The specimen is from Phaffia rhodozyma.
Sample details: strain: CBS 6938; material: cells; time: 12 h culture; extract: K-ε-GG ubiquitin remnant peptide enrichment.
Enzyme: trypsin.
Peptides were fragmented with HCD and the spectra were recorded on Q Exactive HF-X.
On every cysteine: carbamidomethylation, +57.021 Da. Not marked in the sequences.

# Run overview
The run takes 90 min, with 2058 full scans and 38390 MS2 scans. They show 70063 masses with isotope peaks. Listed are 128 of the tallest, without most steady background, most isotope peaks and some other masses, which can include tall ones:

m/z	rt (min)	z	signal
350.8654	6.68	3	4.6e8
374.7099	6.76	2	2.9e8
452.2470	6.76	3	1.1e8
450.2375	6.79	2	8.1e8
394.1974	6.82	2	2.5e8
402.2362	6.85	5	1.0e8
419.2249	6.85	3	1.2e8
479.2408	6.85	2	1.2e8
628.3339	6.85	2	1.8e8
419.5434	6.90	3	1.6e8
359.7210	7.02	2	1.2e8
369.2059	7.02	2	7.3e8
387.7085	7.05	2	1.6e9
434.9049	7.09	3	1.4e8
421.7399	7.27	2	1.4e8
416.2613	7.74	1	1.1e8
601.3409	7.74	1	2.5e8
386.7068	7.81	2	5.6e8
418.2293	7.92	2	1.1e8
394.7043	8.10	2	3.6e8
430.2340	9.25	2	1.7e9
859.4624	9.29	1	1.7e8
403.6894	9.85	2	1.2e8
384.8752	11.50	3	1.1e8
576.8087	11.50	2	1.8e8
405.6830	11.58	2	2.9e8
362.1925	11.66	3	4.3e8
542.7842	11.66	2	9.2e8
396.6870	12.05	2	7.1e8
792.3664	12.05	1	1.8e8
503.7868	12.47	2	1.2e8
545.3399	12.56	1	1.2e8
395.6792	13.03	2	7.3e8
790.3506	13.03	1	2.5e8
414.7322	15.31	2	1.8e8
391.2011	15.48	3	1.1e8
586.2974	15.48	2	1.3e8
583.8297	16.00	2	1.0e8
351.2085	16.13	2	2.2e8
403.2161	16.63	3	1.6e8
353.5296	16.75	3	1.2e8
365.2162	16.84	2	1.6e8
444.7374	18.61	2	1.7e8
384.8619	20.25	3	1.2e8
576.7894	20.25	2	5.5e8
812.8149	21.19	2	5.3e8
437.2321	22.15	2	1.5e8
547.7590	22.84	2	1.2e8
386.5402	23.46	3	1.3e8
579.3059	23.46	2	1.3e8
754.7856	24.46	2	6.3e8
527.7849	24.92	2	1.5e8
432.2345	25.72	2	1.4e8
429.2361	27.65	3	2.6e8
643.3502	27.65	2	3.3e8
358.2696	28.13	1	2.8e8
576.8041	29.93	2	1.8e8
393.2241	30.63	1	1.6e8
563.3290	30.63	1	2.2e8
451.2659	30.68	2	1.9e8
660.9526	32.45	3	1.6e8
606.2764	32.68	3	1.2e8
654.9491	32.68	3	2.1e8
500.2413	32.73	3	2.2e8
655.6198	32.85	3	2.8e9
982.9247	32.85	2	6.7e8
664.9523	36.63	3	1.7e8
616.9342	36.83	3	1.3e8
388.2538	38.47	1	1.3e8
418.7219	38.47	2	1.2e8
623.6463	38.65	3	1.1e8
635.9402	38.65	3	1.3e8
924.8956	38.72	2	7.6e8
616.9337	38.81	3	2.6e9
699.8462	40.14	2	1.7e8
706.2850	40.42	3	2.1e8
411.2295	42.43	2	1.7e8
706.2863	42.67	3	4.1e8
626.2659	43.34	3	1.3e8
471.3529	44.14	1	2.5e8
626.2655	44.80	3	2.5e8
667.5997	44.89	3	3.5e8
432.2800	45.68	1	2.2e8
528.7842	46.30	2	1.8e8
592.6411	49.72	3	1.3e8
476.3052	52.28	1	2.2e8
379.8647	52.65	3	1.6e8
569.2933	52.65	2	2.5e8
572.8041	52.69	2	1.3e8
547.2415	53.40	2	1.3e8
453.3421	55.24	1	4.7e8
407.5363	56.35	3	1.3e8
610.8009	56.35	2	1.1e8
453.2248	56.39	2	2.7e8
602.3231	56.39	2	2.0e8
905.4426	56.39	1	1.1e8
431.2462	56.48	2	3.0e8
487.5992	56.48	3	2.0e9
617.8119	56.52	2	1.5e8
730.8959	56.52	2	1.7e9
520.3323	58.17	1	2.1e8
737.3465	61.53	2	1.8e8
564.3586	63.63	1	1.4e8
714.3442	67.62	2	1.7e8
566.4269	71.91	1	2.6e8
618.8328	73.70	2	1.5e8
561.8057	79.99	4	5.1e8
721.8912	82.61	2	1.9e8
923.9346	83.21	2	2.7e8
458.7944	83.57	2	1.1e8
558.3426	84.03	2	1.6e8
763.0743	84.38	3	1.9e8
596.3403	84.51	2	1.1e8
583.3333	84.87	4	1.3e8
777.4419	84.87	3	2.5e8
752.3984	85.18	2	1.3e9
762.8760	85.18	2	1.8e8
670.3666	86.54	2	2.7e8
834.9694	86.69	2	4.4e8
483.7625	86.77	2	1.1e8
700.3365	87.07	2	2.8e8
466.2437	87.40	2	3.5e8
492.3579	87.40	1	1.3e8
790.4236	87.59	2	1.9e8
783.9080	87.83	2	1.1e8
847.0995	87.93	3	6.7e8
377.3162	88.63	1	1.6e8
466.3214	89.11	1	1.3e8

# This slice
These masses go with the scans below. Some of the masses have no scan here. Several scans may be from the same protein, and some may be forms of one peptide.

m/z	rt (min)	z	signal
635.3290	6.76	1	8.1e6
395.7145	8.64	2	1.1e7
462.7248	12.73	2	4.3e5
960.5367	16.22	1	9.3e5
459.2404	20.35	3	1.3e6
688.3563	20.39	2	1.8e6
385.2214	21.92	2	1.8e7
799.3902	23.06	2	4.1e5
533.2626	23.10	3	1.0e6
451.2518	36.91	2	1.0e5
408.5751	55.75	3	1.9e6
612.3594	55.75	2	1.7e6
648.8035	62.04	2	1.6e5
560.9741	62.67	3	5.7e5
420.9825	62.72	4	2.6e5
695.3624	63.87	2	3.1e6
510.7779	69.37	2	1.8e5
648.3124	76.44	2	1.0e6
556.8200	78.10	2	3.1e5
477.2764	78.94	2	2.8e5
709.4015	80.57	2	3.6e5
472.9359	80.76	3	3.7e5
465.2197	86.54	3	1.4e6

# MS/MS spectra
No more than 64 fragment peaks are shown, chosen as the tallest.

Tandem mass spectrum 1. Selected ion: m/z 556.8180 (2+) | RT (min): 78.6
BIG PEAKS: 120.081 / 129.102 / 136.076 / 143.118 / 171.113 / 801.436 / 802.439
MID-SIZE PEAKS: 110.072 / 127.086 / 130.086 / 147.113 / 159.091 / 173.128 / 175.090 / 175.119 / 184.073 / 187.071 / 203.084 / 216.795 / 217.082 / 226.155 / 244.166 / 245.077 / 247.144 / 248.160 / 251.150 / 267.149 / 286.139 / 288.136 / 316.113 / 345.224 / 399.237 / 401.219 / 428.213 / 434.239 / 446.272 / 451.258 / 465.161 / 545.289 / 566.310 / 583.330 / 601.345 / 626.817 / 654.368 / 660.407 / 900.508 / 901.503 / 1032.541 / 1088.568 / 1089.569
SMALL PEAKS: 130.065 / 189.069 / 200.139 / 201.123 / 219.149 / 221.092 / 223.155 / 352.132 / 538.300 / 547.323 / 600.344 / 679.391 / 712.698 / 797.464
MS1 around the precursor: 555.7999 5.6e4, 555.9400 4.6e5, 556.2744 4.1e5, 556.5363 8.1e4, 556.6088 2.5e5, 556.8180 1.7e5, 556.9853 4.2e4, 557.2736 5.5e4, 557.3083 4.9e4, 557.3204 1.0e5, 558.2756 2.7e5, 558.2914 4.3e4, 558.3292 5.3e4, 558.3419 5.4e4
Peptide: AMLHLIWTK 99%
Interpreted peaks: [(110.072, "imm. H"), (129.102, "y1-H2O"), (130.086, "y1-NH3"), (147.113, "y1"), (159.091, "imm. W"), (175.090, "a2"), (203.084, "b2"), (248.160, "y2"), (399.237, "y6^2"), (434.239, "y3"), (547.323, "y4"), (566.310, "b5"), (660.407, "y5"), (679.391, "b6"), (797.464, "y6")]
Another precursor seems to contribute: VADEYGMVFAHTGLR [z=3] - b2 171.113, y1 175.119, b3 286.139, y3 345.224, y4 446.272, y5 583.330, y6 654.368, y7 801.436, y8 900.508, y10 1088.568

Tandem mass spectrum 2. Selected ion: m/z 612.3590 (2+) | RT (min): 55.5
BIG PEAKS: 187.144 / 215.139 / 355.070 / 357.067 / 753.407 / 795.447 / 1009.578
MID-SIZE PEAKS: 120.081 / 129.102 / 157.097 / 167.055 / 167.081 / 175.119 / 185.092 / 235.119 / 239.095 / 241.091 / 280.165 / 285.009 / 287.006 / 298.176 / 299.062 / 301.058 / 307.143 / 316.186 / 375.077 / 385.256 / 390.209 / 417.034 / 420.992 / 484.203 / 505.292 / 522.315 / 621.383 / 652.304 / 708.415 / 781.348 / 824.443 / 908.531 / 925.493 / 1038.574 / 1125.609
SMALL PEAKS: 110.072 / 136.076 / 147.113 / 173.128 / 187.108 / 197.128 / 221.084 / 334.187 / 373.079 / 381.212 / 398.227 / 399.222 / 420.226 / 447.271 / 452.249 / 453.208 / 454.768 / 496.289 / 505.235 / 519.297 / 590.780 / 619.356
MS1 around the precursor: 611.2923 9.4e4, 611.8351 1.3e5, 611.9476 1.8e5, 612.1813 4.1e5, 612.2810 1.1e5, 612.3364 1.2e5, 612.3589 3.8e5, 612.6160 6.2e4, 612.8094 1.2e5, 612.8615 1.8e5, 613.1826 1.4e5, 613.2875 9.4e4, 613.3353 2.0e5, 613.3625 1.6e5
Peptide: TLTLSSVHPIR 99%
Interpreted peaks: [(110.072, "imm. H"), (175.119, "y1"), (187.144, "a2"), (197.128, "b2-H2O"), (215.139, "b2"), (298.176, "b3-H2O"), (316.186, "b3"), (334.187, "internal-VHP"), (385.256, "y3"), (398.227, "y7^2"), (447.271, "internal-VHPI"), (454.768, "y8^2"), (496.289, "y9-H2O^2"), (505.292, "y9^2"), (522.315, "y4"), (621.383, "y5"), (708.415, "y6"), (795.447, "y7"), (908.531, "y8"), (1009.578, "y9")]

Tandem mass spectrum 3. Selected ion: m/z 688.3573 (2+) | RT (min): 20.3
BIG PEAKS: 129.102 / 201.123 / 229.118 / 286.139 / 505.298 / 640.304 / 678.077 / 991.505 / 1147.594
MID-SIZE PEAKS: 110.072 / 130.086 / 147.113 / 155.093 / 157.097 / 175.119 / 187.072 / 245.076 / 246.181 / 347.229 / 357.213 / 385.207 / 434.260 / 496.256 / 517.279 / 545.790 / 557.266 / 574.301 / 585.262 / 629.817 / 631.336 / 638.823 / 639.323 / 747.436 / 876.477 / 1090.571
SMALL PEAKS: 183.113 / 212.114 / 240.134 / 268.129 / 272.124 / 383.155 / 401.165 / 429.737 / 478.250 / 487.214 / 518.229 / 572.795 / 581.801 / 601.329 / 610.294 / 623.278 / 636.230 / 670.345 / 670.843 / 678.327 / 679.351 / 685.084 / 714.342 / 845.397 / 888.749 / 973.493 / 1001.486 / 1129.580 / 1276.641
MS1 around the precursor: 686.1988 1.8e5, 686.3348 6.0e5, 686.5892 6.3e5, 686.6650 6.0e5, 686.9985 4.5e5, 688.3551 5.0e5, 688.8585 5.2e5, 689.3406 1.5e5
Peptide: VEGVDEK(+114.04)ASTVK 99%
Interpreted peaks: [(129.102, "y1-H2O"), (130.086, "y1-NH3"), (147.113, "y1"), (157.097, "internal-GV"), (187.072, "internal-EG"), (201.123, "a2"), (229.118, "b2"), (245.076, "internal-DE"), (246.181, "y2"), (268.129, "b3-H2O"), (272.124, "internal-GVD"), (286.139, "b3"), (347.229, "y3"), (357.213, "a4"), (385.207, "b4"), (401.165, "internal-EGVD"), (429.737, "y7-H2O^2"), (434.260, "y4"), (487.214, "internal-DEK(+114.04)"), (496.256, "y8^2"), (505.298, "y5"), (545.790, "y9^2"), (574.301, "y10^2"), (629.817, "y11-H2O^2"), (638.823, "y11^2"), (639.323, "y11^2 13C"), (679.351, "parent-H2O^2"), (747.436, "y6"), (876.477, "y7"), (973.493, "y8-H2O"), (991.505, "y8"), (1090.571, "y9"), (1129.580, "y10-H2O"), (1147.594, "y10"), (1276.641, "y11")]

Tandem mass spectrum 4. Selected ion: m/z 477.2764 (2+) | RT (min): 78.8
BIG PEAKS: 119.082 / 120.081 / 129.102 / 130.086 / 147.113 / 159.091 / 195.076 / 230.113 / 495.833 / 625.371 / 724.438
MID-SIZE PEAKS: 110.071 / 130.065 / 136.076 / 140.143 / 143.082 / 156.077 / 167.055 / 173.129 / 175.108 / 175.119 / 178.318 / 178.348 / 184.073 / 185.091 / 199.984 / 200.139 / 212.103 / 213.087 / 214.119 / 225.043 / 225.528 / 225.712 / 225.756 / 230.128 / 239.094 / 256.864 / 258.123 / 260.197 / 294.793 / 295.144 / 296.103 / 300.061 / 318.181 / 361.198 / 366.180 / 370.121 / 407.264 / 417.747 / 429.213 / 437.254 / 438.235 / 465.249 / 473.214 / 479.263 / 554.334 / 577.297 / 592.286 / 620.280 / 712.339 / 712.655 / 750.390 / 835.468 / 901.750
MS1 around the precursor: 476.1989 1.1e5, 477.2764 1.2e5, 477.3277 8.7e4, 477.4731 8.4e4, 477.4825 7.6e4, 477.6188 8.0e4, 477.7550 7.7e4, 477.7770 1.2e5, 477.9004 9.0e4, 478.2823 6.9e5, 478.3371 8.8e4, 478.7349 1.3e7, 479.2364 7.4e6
Peptide: TQVAFFLK 99%
Interpreted peaks: [(120.081, "imm. F"), (129.102, "y1-H2O"), (130.086, "y1-NH3"), (147.113, "y1"), (212.103, "b2-H2O"), (213.087, "b2-NH3"), (230.113, "b2"), (260.197, "y2"), (318.181, "internal-VAF"), (366.180, "internal-AFF"), (407.264, "y3"), (465.249, "internal-VAFF"), (479.263, "internal-AFFL"), (554.334, "y4"), (625.371, "y5"), (724.438, "y6"), (835.468, "y7-NH3")]

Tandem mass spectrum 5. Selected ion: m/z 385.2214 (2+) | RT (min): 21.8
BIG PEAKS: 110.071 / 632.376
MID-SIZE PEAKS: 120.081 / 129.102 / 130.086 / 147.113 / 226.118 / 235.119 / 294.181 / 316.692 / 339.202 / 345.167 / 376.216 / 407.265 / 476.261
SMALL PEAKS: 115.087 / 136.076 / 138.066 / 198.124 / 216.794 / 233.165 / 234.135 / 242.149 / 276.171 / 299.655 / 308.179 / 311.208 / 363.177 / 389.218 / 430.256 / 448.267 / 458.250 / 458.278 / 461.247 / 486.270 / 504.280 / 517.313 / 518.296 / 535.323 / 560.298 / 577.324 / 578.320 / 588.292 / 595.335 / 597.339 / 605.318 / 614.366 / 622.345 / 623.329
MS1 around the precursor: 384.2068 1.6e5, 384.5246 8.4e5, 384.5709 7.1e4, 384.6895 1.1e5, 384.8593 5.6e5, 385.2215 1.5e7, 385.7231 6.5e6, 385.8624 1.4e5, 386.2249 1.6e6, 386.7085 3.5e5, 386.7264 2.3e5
Peptide: HIAPGFK 70%; or other 30%
Interpreted peaks: [(110.071, "imm. H"), (120.081, "imm. F"), (129.102, "y1-H2O"), (130.086, "y1-NH3"), (147.113, "y1"), (226.118, "internal-APG"), (276.171, "y2-H2O"), (294.181, "y2"), (308.179, "y6-NH3^2"), (316.692, "y6^2"), (339.202, "internal-IAPG"), (376.216, "parent-H2O^2"), (448.267, "a5"), (458.250, "b5-H2O"), (476.261, "b5"), (595.335, "a6"), (605.318, "b6-H2O"), (623.329, "b6"), (632.376, "y6")]

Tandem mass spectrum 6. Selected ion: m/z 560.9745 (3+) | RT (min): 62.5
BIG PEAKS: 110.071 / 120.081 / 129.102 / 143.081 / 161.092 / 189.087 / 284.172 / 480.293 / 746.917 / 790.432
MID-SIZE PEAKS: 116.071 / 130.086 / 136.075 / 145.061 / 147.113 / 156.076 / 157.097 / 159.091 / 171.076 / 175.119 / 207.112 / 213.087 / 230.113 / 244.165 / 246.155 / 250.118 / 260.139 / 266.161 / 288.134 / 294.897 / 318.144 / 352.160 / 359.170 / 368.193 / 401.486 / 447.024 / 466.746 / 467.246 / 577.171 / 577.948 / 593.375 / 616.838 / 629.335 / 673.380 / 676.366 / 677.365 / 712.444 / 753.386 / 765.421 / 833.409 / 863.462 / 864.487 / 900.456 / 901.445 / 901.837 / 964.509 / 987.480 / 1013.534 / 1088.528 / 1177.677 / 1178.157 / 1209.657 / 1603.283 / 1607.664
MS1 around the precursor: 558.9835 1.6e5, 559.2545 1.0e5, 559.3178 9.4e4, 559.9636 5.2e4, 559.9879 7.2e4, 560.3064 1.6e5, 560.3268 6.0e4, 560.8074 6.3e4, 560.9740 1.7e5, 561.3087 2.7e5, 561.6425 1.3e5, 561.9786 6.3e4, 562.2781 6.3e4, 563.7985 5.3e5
Peptide: TSFIRPDVGDIPVHK 99%
Interpreted peaks: [(110.071, "imm. H"), (120.081, "imm. F"), (129.102, "y1-H2O"), (130.086, "y1-NH3"), (147.113, "y1"), (157.097, "internal-VG"), (161.092, "a2"), (171.076, "b2-H2O"), (189.087, "b2"), (213.087, "internal-PD"), (266.161, "y2-H2O"), (284.172, "y2"), (318.144, "b3-H2O"), (480.293, "y4"), (593.375, "y5"), (616.838, "y11^2"), (673.380, "y12^2"), (746.917, "y13^2"), (765.421, "y7"), (790.432, "y14^2"), (864.487, "y8"), (1088.528, "b10")]

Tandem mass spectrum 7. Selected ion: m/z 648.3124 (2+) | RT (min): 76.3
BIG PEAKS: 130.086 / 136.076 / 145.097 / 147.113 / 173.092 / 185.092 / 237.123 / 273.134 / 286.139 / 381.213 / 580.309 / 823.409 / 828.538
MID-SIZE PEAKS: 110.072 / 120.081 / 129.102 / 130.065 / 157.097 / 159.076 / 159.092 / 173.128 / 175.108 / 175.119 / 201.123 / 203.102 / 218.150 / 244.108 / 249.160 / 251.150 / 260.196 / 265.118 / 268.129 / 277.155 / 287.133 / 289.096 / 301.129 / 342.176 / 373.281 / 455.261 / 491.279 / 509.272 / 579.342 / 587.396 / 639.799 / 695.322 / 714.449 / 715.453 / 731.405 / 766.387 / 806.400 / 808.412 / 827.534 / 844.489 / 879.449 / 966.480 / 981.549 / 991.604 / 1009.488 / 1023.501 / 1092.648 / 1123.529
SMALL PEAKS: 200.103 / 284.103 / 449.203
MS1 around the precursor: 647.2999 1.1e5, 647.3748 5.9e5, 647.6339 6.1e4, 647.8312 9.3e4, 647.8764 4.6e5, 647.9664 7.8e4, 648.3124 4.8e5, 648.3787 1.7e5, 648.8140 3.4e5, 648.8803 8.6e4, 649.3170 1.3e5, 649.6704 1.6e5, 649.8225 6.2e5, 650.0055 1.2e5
Peptide: TANWGWAQYAK 99%
Interpreted peaks: [(129.102, "y1-H2O"), (130.086, "y1-NH3"), (136.076, "imm. Y"), (145.097, "a2"), (147.113, "y1"), (159.092, "imm. W"), (173.092, "b2"), (200.103, "internal-AQ"), (201.123, "y2-NH3"), (218.150, "y2"), (244.108, "internal-WG"), (273.134, "internal-NW-CO"), (287.133, "b3"), (301.129, "internal-NW"), (381.213, "y3"), (509.272, "y4"), (580.309, "y5"), (639.799, "parent-NH3^2"), (766.387, "y6"), (823.409, "y7"), (1009.488, "y8"), (1123.529, "y9")]

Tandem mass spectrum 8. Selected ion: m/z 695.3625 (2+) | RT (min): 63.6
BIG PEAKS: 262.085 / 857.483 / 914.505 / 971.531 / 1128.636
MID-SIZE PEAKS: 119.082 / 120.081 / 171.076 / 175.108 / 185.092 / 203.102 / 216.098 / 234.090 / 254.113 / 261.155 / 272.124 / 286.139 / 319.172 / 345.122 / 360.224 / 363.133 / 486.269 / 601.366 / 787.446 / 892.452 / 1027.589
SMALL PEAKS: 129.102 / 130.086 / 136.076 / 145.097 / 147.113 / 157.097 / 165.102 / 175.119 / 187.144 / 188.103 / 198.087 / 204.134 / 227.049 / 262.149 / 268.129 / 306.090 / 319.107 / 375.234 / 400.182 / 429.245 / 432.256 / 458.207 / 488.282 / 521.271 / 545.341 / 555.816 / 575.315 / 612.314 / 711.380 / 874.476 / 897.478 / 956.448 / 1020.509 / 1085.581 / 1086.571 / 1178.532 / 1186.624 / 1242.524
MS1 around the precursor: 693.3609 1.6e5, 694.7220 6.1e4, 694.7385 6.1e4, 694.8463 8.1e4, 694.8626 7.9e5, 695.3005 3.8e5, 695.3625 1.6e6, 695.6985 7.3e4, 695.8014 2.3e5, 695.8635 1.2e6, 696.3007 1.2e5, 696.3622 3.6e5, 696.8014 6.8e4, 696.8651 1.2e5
Peptide: TCTIGPNTLIGSR 99%
Interpreted peaks: [(175.119, "y1"), (188.103, "internal-NT-CO"), (198.087, "internal-NT-H2O"), (216.098, "internal-NT"), (234.090, "a2"), (262.085, "b2"), (262.149, "y2"), (319.172, "y3"), (345.122, "b3-H2O"), (363.133, "b3"), (429.245, "y8^2"), (432.256, "y4"), (458.207, "b4-H2O"), (545.341, "y5"), (555.816, "y11-H2O^2"), (857.483, "y8"), (897.478, "y9-NH3"), (914.505, "y9"), (1027.589, "y10"), (1128.636, "y11")]

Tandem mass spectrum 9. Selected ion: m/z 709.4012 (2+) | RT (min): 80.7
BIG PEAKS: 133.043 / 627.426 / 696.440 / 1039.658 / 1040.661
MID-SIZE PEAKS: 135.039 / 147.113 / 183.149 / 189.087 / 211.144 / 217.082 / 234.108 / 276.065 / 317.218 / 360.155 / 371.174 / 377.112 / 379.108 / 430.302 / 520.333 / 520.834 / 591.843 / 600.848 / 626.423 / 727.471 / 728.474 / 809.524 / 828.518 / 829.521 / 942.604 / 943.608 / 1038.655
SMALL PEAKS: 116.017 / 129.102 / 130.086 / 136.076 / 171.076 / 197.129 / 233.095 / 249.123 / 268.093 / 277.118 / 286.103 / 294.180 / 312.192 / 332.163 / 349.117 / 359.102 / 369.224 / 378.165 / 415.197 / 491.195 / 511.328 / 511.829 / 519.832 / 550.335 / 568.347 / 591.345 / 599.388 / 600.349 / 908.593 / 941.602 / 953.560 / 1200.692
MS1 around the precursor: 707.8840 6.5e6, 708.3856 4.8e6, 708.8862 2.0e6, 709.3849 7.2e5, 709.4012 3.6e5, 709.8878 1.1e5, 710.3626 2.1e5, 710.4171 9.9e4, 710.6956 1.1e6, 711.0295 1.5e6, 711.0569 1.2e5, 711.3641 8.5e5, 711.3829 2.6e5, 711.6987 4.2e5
Peptide: EFTMVLPPLK(+114.04)K with an M+1 precursor 90%
Interpreted peaks: [(129.102, "y1-H2O"), (130.086, "y1-NH3"), (147.113, "y1"), (249.123, "a2"), (277.118, "b2"), (360.155, "b3-H2O"), (378.165, "b3"), (491.195, "b4-H2O"), (599.388, "y4"), (696.440, "y5"), (809.524, "y6"), (908.593, "y7")]

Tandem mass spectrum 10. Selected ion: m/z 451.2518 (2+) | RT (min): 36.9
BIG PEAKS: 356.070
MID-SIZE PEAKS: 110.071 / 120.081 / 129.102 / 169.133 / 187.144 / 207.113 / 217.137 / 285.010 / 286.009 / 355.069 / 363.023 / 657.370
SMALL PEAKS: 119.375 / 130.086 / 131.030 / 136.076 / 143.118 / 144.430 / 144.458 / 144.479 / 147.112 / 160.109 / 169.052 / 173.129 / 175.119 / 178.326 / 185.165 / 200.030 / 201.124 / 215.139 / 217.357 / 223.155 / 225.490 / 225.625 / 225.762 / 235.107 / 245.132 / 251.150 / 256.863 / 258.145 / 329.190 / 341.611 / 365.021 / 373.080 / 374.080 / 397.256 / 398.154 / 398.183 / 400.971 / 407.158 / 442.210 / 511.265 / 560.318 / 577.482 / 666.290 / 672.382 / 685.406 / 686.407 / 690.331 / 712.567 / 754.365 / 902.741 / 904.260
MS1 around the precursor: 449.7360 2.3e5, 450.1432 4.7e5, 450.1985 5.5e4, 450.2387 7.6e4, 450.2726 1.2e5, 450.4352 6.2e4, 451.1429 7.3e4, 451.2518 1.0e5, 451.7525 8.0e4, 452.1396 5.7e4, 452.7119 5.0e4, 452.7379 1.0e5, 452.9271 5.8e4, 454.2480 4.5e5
Peptide: LMPYHLK 50%; or other 50%
Interpreted peaks: [(110.071, "imm. H"), (129.102, "y1-H2O"), (130.086, "y1-NH3"), (136.076, "imm. Y"), (147.112, "y1"), (217.137, "a2"), (245.132, "b2"), (329.190, "y5^2"), (397.256, "y3"), (560.318, "y4"), (657.370, "y5")]

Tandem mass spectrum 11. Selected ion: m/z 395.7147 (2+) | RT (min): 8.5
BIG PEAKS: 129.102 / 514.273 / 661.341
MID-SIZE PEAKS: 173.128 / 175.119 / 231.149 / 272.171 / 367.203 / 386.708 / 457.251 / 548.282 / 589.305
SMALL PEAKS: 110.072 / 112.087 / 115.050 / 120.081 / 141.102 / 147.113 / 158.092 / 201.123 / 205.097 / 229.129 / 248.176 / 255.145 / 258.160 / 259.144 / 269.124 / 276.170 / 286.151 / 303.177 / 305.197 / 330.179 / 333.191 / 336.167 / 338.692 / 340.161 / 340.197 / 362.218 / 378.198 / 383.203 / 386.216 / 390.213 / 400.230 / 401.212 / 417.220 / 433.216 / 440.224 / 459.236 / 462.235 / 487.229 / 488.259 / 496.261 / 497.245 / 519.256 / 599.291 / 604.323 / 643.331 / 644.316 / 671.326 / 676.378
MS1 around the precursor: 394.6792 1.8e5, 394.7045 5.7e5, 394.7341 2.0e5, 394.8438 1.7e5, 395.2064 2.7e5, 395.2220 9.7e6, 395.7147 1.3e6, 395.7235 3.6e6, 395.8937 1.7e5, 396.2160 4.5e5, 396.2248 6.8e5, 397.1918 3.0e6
Peptide: NAKSTNR 35%; or TVGFNPR 10%; or other 55%
The evidence is split between these peptides.
Interpreted peaks (top candidate): [(112.087, "imm. R-NH3"), (158.092, "a2"), (175.119, "y1"), (303.177, "y5^2"), (330.179, "y6-NH3^2"), (338.692, "y6^2"), (383.203, "b4-H2O"), (386.708, "parent-H2O^2"), (390.213, "y3"), (401.212, "b4"), (459.236, "y4-H2O"), (599.291, "b6-NH3"), (676.378, "y6")]

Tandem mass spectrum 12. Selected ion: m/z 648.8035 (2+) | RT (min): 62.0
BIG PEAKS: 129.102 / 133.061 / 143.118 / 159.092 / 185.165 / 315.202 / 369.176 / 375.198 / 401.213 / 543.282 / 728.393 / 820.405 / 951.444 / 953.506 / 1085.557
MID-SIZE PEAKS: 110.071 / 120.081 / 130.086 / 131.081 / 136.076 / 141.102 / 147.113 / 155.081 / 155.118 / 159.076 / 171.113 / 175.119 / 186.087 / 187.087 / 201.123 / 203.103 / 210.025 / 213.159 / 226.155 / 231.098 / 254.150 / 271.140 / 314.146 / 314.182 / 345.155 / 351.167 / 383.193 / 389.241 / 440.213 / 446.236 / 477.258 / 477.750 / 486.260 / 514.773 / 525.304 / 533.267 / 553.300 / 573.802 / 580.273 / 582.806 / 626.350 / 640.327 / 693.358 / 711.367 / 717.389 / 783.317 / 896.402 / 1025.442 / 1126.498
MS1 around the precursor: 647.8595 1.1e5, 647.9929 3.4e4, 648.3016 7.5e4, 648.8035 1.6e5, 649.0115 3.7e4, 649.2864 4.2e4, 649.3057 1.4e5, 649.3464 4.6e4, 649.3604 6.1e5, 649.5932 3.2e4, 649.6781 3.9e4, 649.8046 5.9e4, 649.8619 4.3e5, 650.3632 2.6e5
Peptide: SAWMNTSELEK with an M+1 precursor 70%; or other 30%
Interpreted peaks: [(129.102, "y1-H2O"), (130.086, "y1-NH3"), (131.081, "a2"), (147.113, "y1"), (159.076, "b2"), (159.092, "imm. W"), (345.155, "b3"), (389.241, "y3"), (820.405, "y7"), (951.444, "y8")]

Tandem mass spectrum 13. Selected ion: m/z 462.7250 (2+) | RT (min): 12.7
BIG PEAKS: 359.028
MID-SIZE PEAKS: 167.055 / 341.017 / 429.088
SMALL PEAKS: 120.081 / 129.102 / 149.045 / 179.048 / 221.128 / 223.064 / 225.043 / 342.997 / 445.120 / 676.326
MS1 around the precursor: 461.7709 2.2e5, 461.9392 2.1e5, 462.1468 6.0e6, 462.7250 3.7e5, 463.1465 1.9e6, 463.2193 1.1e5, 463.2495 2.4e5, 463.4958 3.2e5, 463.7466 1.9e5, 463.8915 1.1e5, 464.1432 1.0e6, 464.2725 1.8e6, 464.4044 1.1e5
Peptide: TFNAQDTK 60%; or other 40%
Interpreted peaks: [(120.081, "imm. F"), (129.102, "y1-H2O"), (221.128, "a2"), (676.326, "y6")]

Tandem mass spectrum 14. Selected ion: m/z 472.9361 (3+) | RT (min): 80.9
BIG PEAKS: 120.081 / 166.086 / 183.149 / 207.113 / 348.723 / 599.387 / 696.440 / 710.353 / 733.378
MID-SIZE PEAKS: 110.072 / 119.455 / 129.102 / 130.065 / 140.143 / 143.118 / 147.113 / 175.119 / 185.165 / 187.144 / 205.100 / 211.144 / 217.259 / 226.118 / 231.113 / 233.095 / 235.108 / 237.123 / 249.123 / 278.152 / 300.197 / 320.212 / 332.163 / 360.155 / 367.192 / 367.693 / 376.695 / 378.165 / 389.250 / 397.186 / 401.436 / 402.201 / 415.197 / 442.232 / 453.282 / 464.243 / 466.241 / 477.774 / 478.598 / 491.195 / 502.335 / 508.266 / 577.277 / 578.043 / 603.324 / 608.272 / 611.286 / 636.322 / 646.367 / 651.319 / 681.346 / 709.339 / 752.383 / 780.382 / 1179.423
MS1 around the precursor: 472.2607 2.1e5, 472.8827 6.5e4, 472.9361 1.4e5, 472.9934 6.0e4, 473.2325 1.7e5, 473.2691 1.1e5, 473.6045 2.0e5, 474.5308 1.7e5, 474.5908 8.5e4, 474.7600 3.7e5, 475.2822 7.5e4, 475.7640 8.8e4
Peptide: EFTMVLPPLK(+114.04)K 99%
Interpreted peaks: [(120.081, "imm. F"), (129.102, "y1-H2O"), (147.113, "y1"), (249.123, "a2"), (300.197, "y4^2"), (332.163, "internal-TMV"), (348.723, "y5^2"), (360.155, "b3-H2O"), (378.165, "b3"), (389.250, "y2"), (453.282, "internal-PLK(+114.04)"), (491.195, "b4-H2O"), (502.335, "y3"), (599.387, "y4"), (608.272, "b5"), (696.440, "y5")]

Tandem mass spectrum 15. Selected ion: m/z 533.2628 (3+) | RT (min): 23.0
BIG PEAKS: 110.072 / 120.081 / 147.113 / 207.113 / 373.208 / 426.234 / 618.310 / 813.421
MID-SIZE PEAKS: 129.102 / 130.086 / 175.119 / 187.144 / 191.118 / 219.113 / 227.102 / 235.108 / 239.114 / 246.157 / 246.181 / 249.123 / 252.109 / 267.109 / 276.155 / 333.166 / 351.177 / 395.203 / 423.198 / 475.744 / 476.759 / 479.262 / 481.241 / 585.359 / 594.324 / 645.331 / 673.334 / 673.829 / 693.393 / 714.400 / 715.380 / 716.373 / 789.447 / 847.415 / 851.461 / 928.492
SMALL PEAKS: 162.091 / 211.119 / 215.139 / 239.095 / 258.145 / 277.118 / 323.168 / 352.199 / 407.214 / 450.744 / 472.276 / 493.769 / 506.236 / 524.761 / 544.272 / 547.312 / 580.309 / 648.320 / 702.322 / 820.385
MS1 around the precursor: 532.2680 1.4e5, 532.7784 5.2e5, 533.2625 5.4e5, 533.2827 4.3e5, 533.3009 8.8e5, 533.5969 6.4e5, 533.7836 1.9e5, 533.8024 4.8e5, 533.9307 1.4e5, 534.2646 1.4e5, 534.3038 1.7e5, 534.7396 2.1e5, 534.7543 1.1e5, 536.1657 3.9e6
Peptide: SFQPSTHPAPSQSAR 99%
Interpreted peaks: [(110.072, "imm. H"), (120.081, "imm. F"), (175.119, "y1"), (207.113, "a2"), (211.119, "internal-TH-CO"), (235.108, "b2"), (239.114, "internal-TH"), (246.157, "y2"), (323.168, "y6^2"), (407.214, "y8^2"), (423.198, "internal-PSTH"), (475.744, "y9^2"), (481.241, "internal-PAPSQ"), (618.310, "y12^2"), (645.331, "y6"), (673.334, "y13-H2O^2"), (673.829, "y13-NH3^2"), (716.373, "y7"), (813.421, "y8")]

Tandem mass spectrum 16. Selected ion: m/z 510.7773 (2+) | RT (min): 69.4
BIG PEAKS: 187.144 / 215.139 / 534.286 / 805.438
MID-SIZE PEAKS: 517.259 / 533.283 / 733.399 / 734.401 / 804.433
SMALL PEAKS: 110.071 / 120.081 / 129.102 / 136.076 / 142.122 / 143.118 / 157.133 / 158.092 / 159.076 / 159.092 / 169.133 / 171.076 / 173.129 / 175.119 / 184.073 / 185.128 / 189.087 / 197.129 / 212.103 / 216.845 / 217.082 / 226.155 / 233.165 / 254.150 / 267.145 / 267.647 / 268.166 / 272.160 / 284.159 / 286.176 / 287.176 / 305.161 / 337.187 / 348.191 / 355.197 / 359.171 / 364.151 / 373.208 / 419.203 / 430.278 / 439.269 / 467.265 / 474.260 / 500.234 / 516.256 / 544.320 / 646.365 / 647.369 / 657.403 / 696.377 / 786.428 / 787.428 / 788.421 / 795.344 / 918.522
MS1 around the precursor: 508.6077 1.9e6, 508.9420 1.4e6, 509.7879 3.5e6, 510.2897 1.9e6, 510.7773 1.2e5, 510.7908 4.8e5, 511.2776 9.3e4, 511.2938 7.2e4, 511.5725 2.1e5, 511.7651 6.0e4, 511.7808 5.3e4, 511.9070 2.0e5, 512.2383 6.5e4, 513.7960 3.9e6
Peptide: TDFLNGVVR 90%
Interpreted peaks: [(120.081, "imm. F"), (158.092, "y1-NH3"), (175.119, "y1"), (189.087, "a2"), (217.082, "b2"), (364.151, "b3"), (430.278, "y4"), (544.320, "y5"), (657.403, "y6")]
Another precursor seems to contribute: TLASIPNFR [z=2] - b2 215.139, b3 286.176, b4 373.208, y4 533.283, y5 646.365, y6 733.399, y7 804.433

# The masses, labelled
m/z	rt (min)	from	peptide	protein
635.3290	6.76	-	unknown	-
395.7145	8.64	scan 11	NAKSTNR (only a guess)	Exocyst subunit-Sec10p (A0A0F7SEM0), if the peptide is right
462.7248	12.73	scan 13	TFNAQDTK (uncertain)	Condensin complex subunit 1 (A0A0F7SH20), if the peptide is right
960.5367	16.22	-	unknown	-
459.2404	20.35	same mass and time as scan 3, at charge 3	VEGVDEK(+114.04)ASTVK	Translation initiation factor eIF2B subunit epsilon (A0A0F7SM96)
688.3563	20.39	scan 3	VEGVDEK(+114.04)ASTVK	Translation initiation factor eIF2B subunit epsilon (A0A0F7SM96)
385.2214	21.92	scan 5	HIAPGFK (uncertain)	Exocyst subunit-Sec10p (A0A0F7SEM0), if the peptide is right
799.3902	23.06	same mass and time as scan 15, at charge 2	SFQPSTHPAPSQSAR	F-box domain (A0A0F7SEW0)
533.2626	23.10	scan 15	SFQPSTHPAPSQSAR	F-box domain (A0A0F7SEW0)
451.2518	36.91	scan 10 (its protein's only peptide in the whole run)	LMPYHLK (uncertain)	Class 2 transcription repressor NC2, alpha subunit (DRAP1) (A0A0F7SY22), if the peptide is right (rests on one peptide)
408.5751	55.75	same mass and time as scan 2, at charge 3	TLTLSSVHPIR	F-box domain (A0A0F7SEW0)
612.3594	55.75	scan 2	TLTLSSVHPIR	F-box domain (A0A0F7SEW0)
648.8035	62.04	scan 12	SAWMNTSELEK with an M+1 precursor (uncertain)	F-box domain (A0A0F7SEW0), if the peptide is right
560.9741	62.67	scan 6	TSFIRPDVGDIPVHK	Uncharacterized protein (A0A0F7SWH0)
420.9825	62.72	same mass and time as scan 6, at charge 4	TSFIRPDVGDIPVHK	Uncharacterized protein (A0A0F7SWH0)
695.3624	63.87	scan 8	TCTIGPNTLIGSR	Translation initiation factor eIF2B subunit epsilon (A0A0F7SM96)
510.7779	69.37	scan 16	TDFLNGVVR	Exocyst subunit-Sec10p (A0A0F7SEM0)
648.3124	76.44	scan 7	TANWGWAQYAK	TRAF-like (A0A0F7STK1)
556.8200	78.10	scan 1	AMLHLIWTK	Condensin complex subunit 1 (A0A0F7SH20)
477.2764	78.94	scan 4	TQVAFFLK	TRAF-like (A0A0F7STK1)
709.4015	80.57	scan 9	EFTMVLPPLK(+114.04)K with an M+1 precursor	Uncharacterized protein (A0A0F7SWH0)
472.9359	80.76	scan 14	EFTMVLPPLK(+114.04)K	Uncharacterized protein (A0A0F7SWH0)
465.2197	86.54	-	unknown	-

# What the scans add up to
- Scans 2 and 15: 2 peptides of F-box domain (A0A0F7SEW0, Phaffia rhodozyma). These scans cover residues 171-181 and 359-373 of its 436 residues. Scan 12 may belong here too.
- Scans 3 and 8: 2 peptides of Translation initiation factor eIF2B subunit epsilon (A0A0F7SM96, Phaffia rhodozyma). These scans cover residues 336-348 and 618-629 of its 750 residues.
- Scans 4 and 7: 2 peptides of TRAF-like (A0A0F7STK1, Phaffia rhodozyma). These scans cover residues 165-175 and 566-573 of its 626 residues.
- Scans 6, 9 and 14: 2 peptides of Uncharacterized protein (A0A0F7SWH0, Phaffia rhodozyma). These scans cover residues 228-238 and 255-269 of its 286 residues.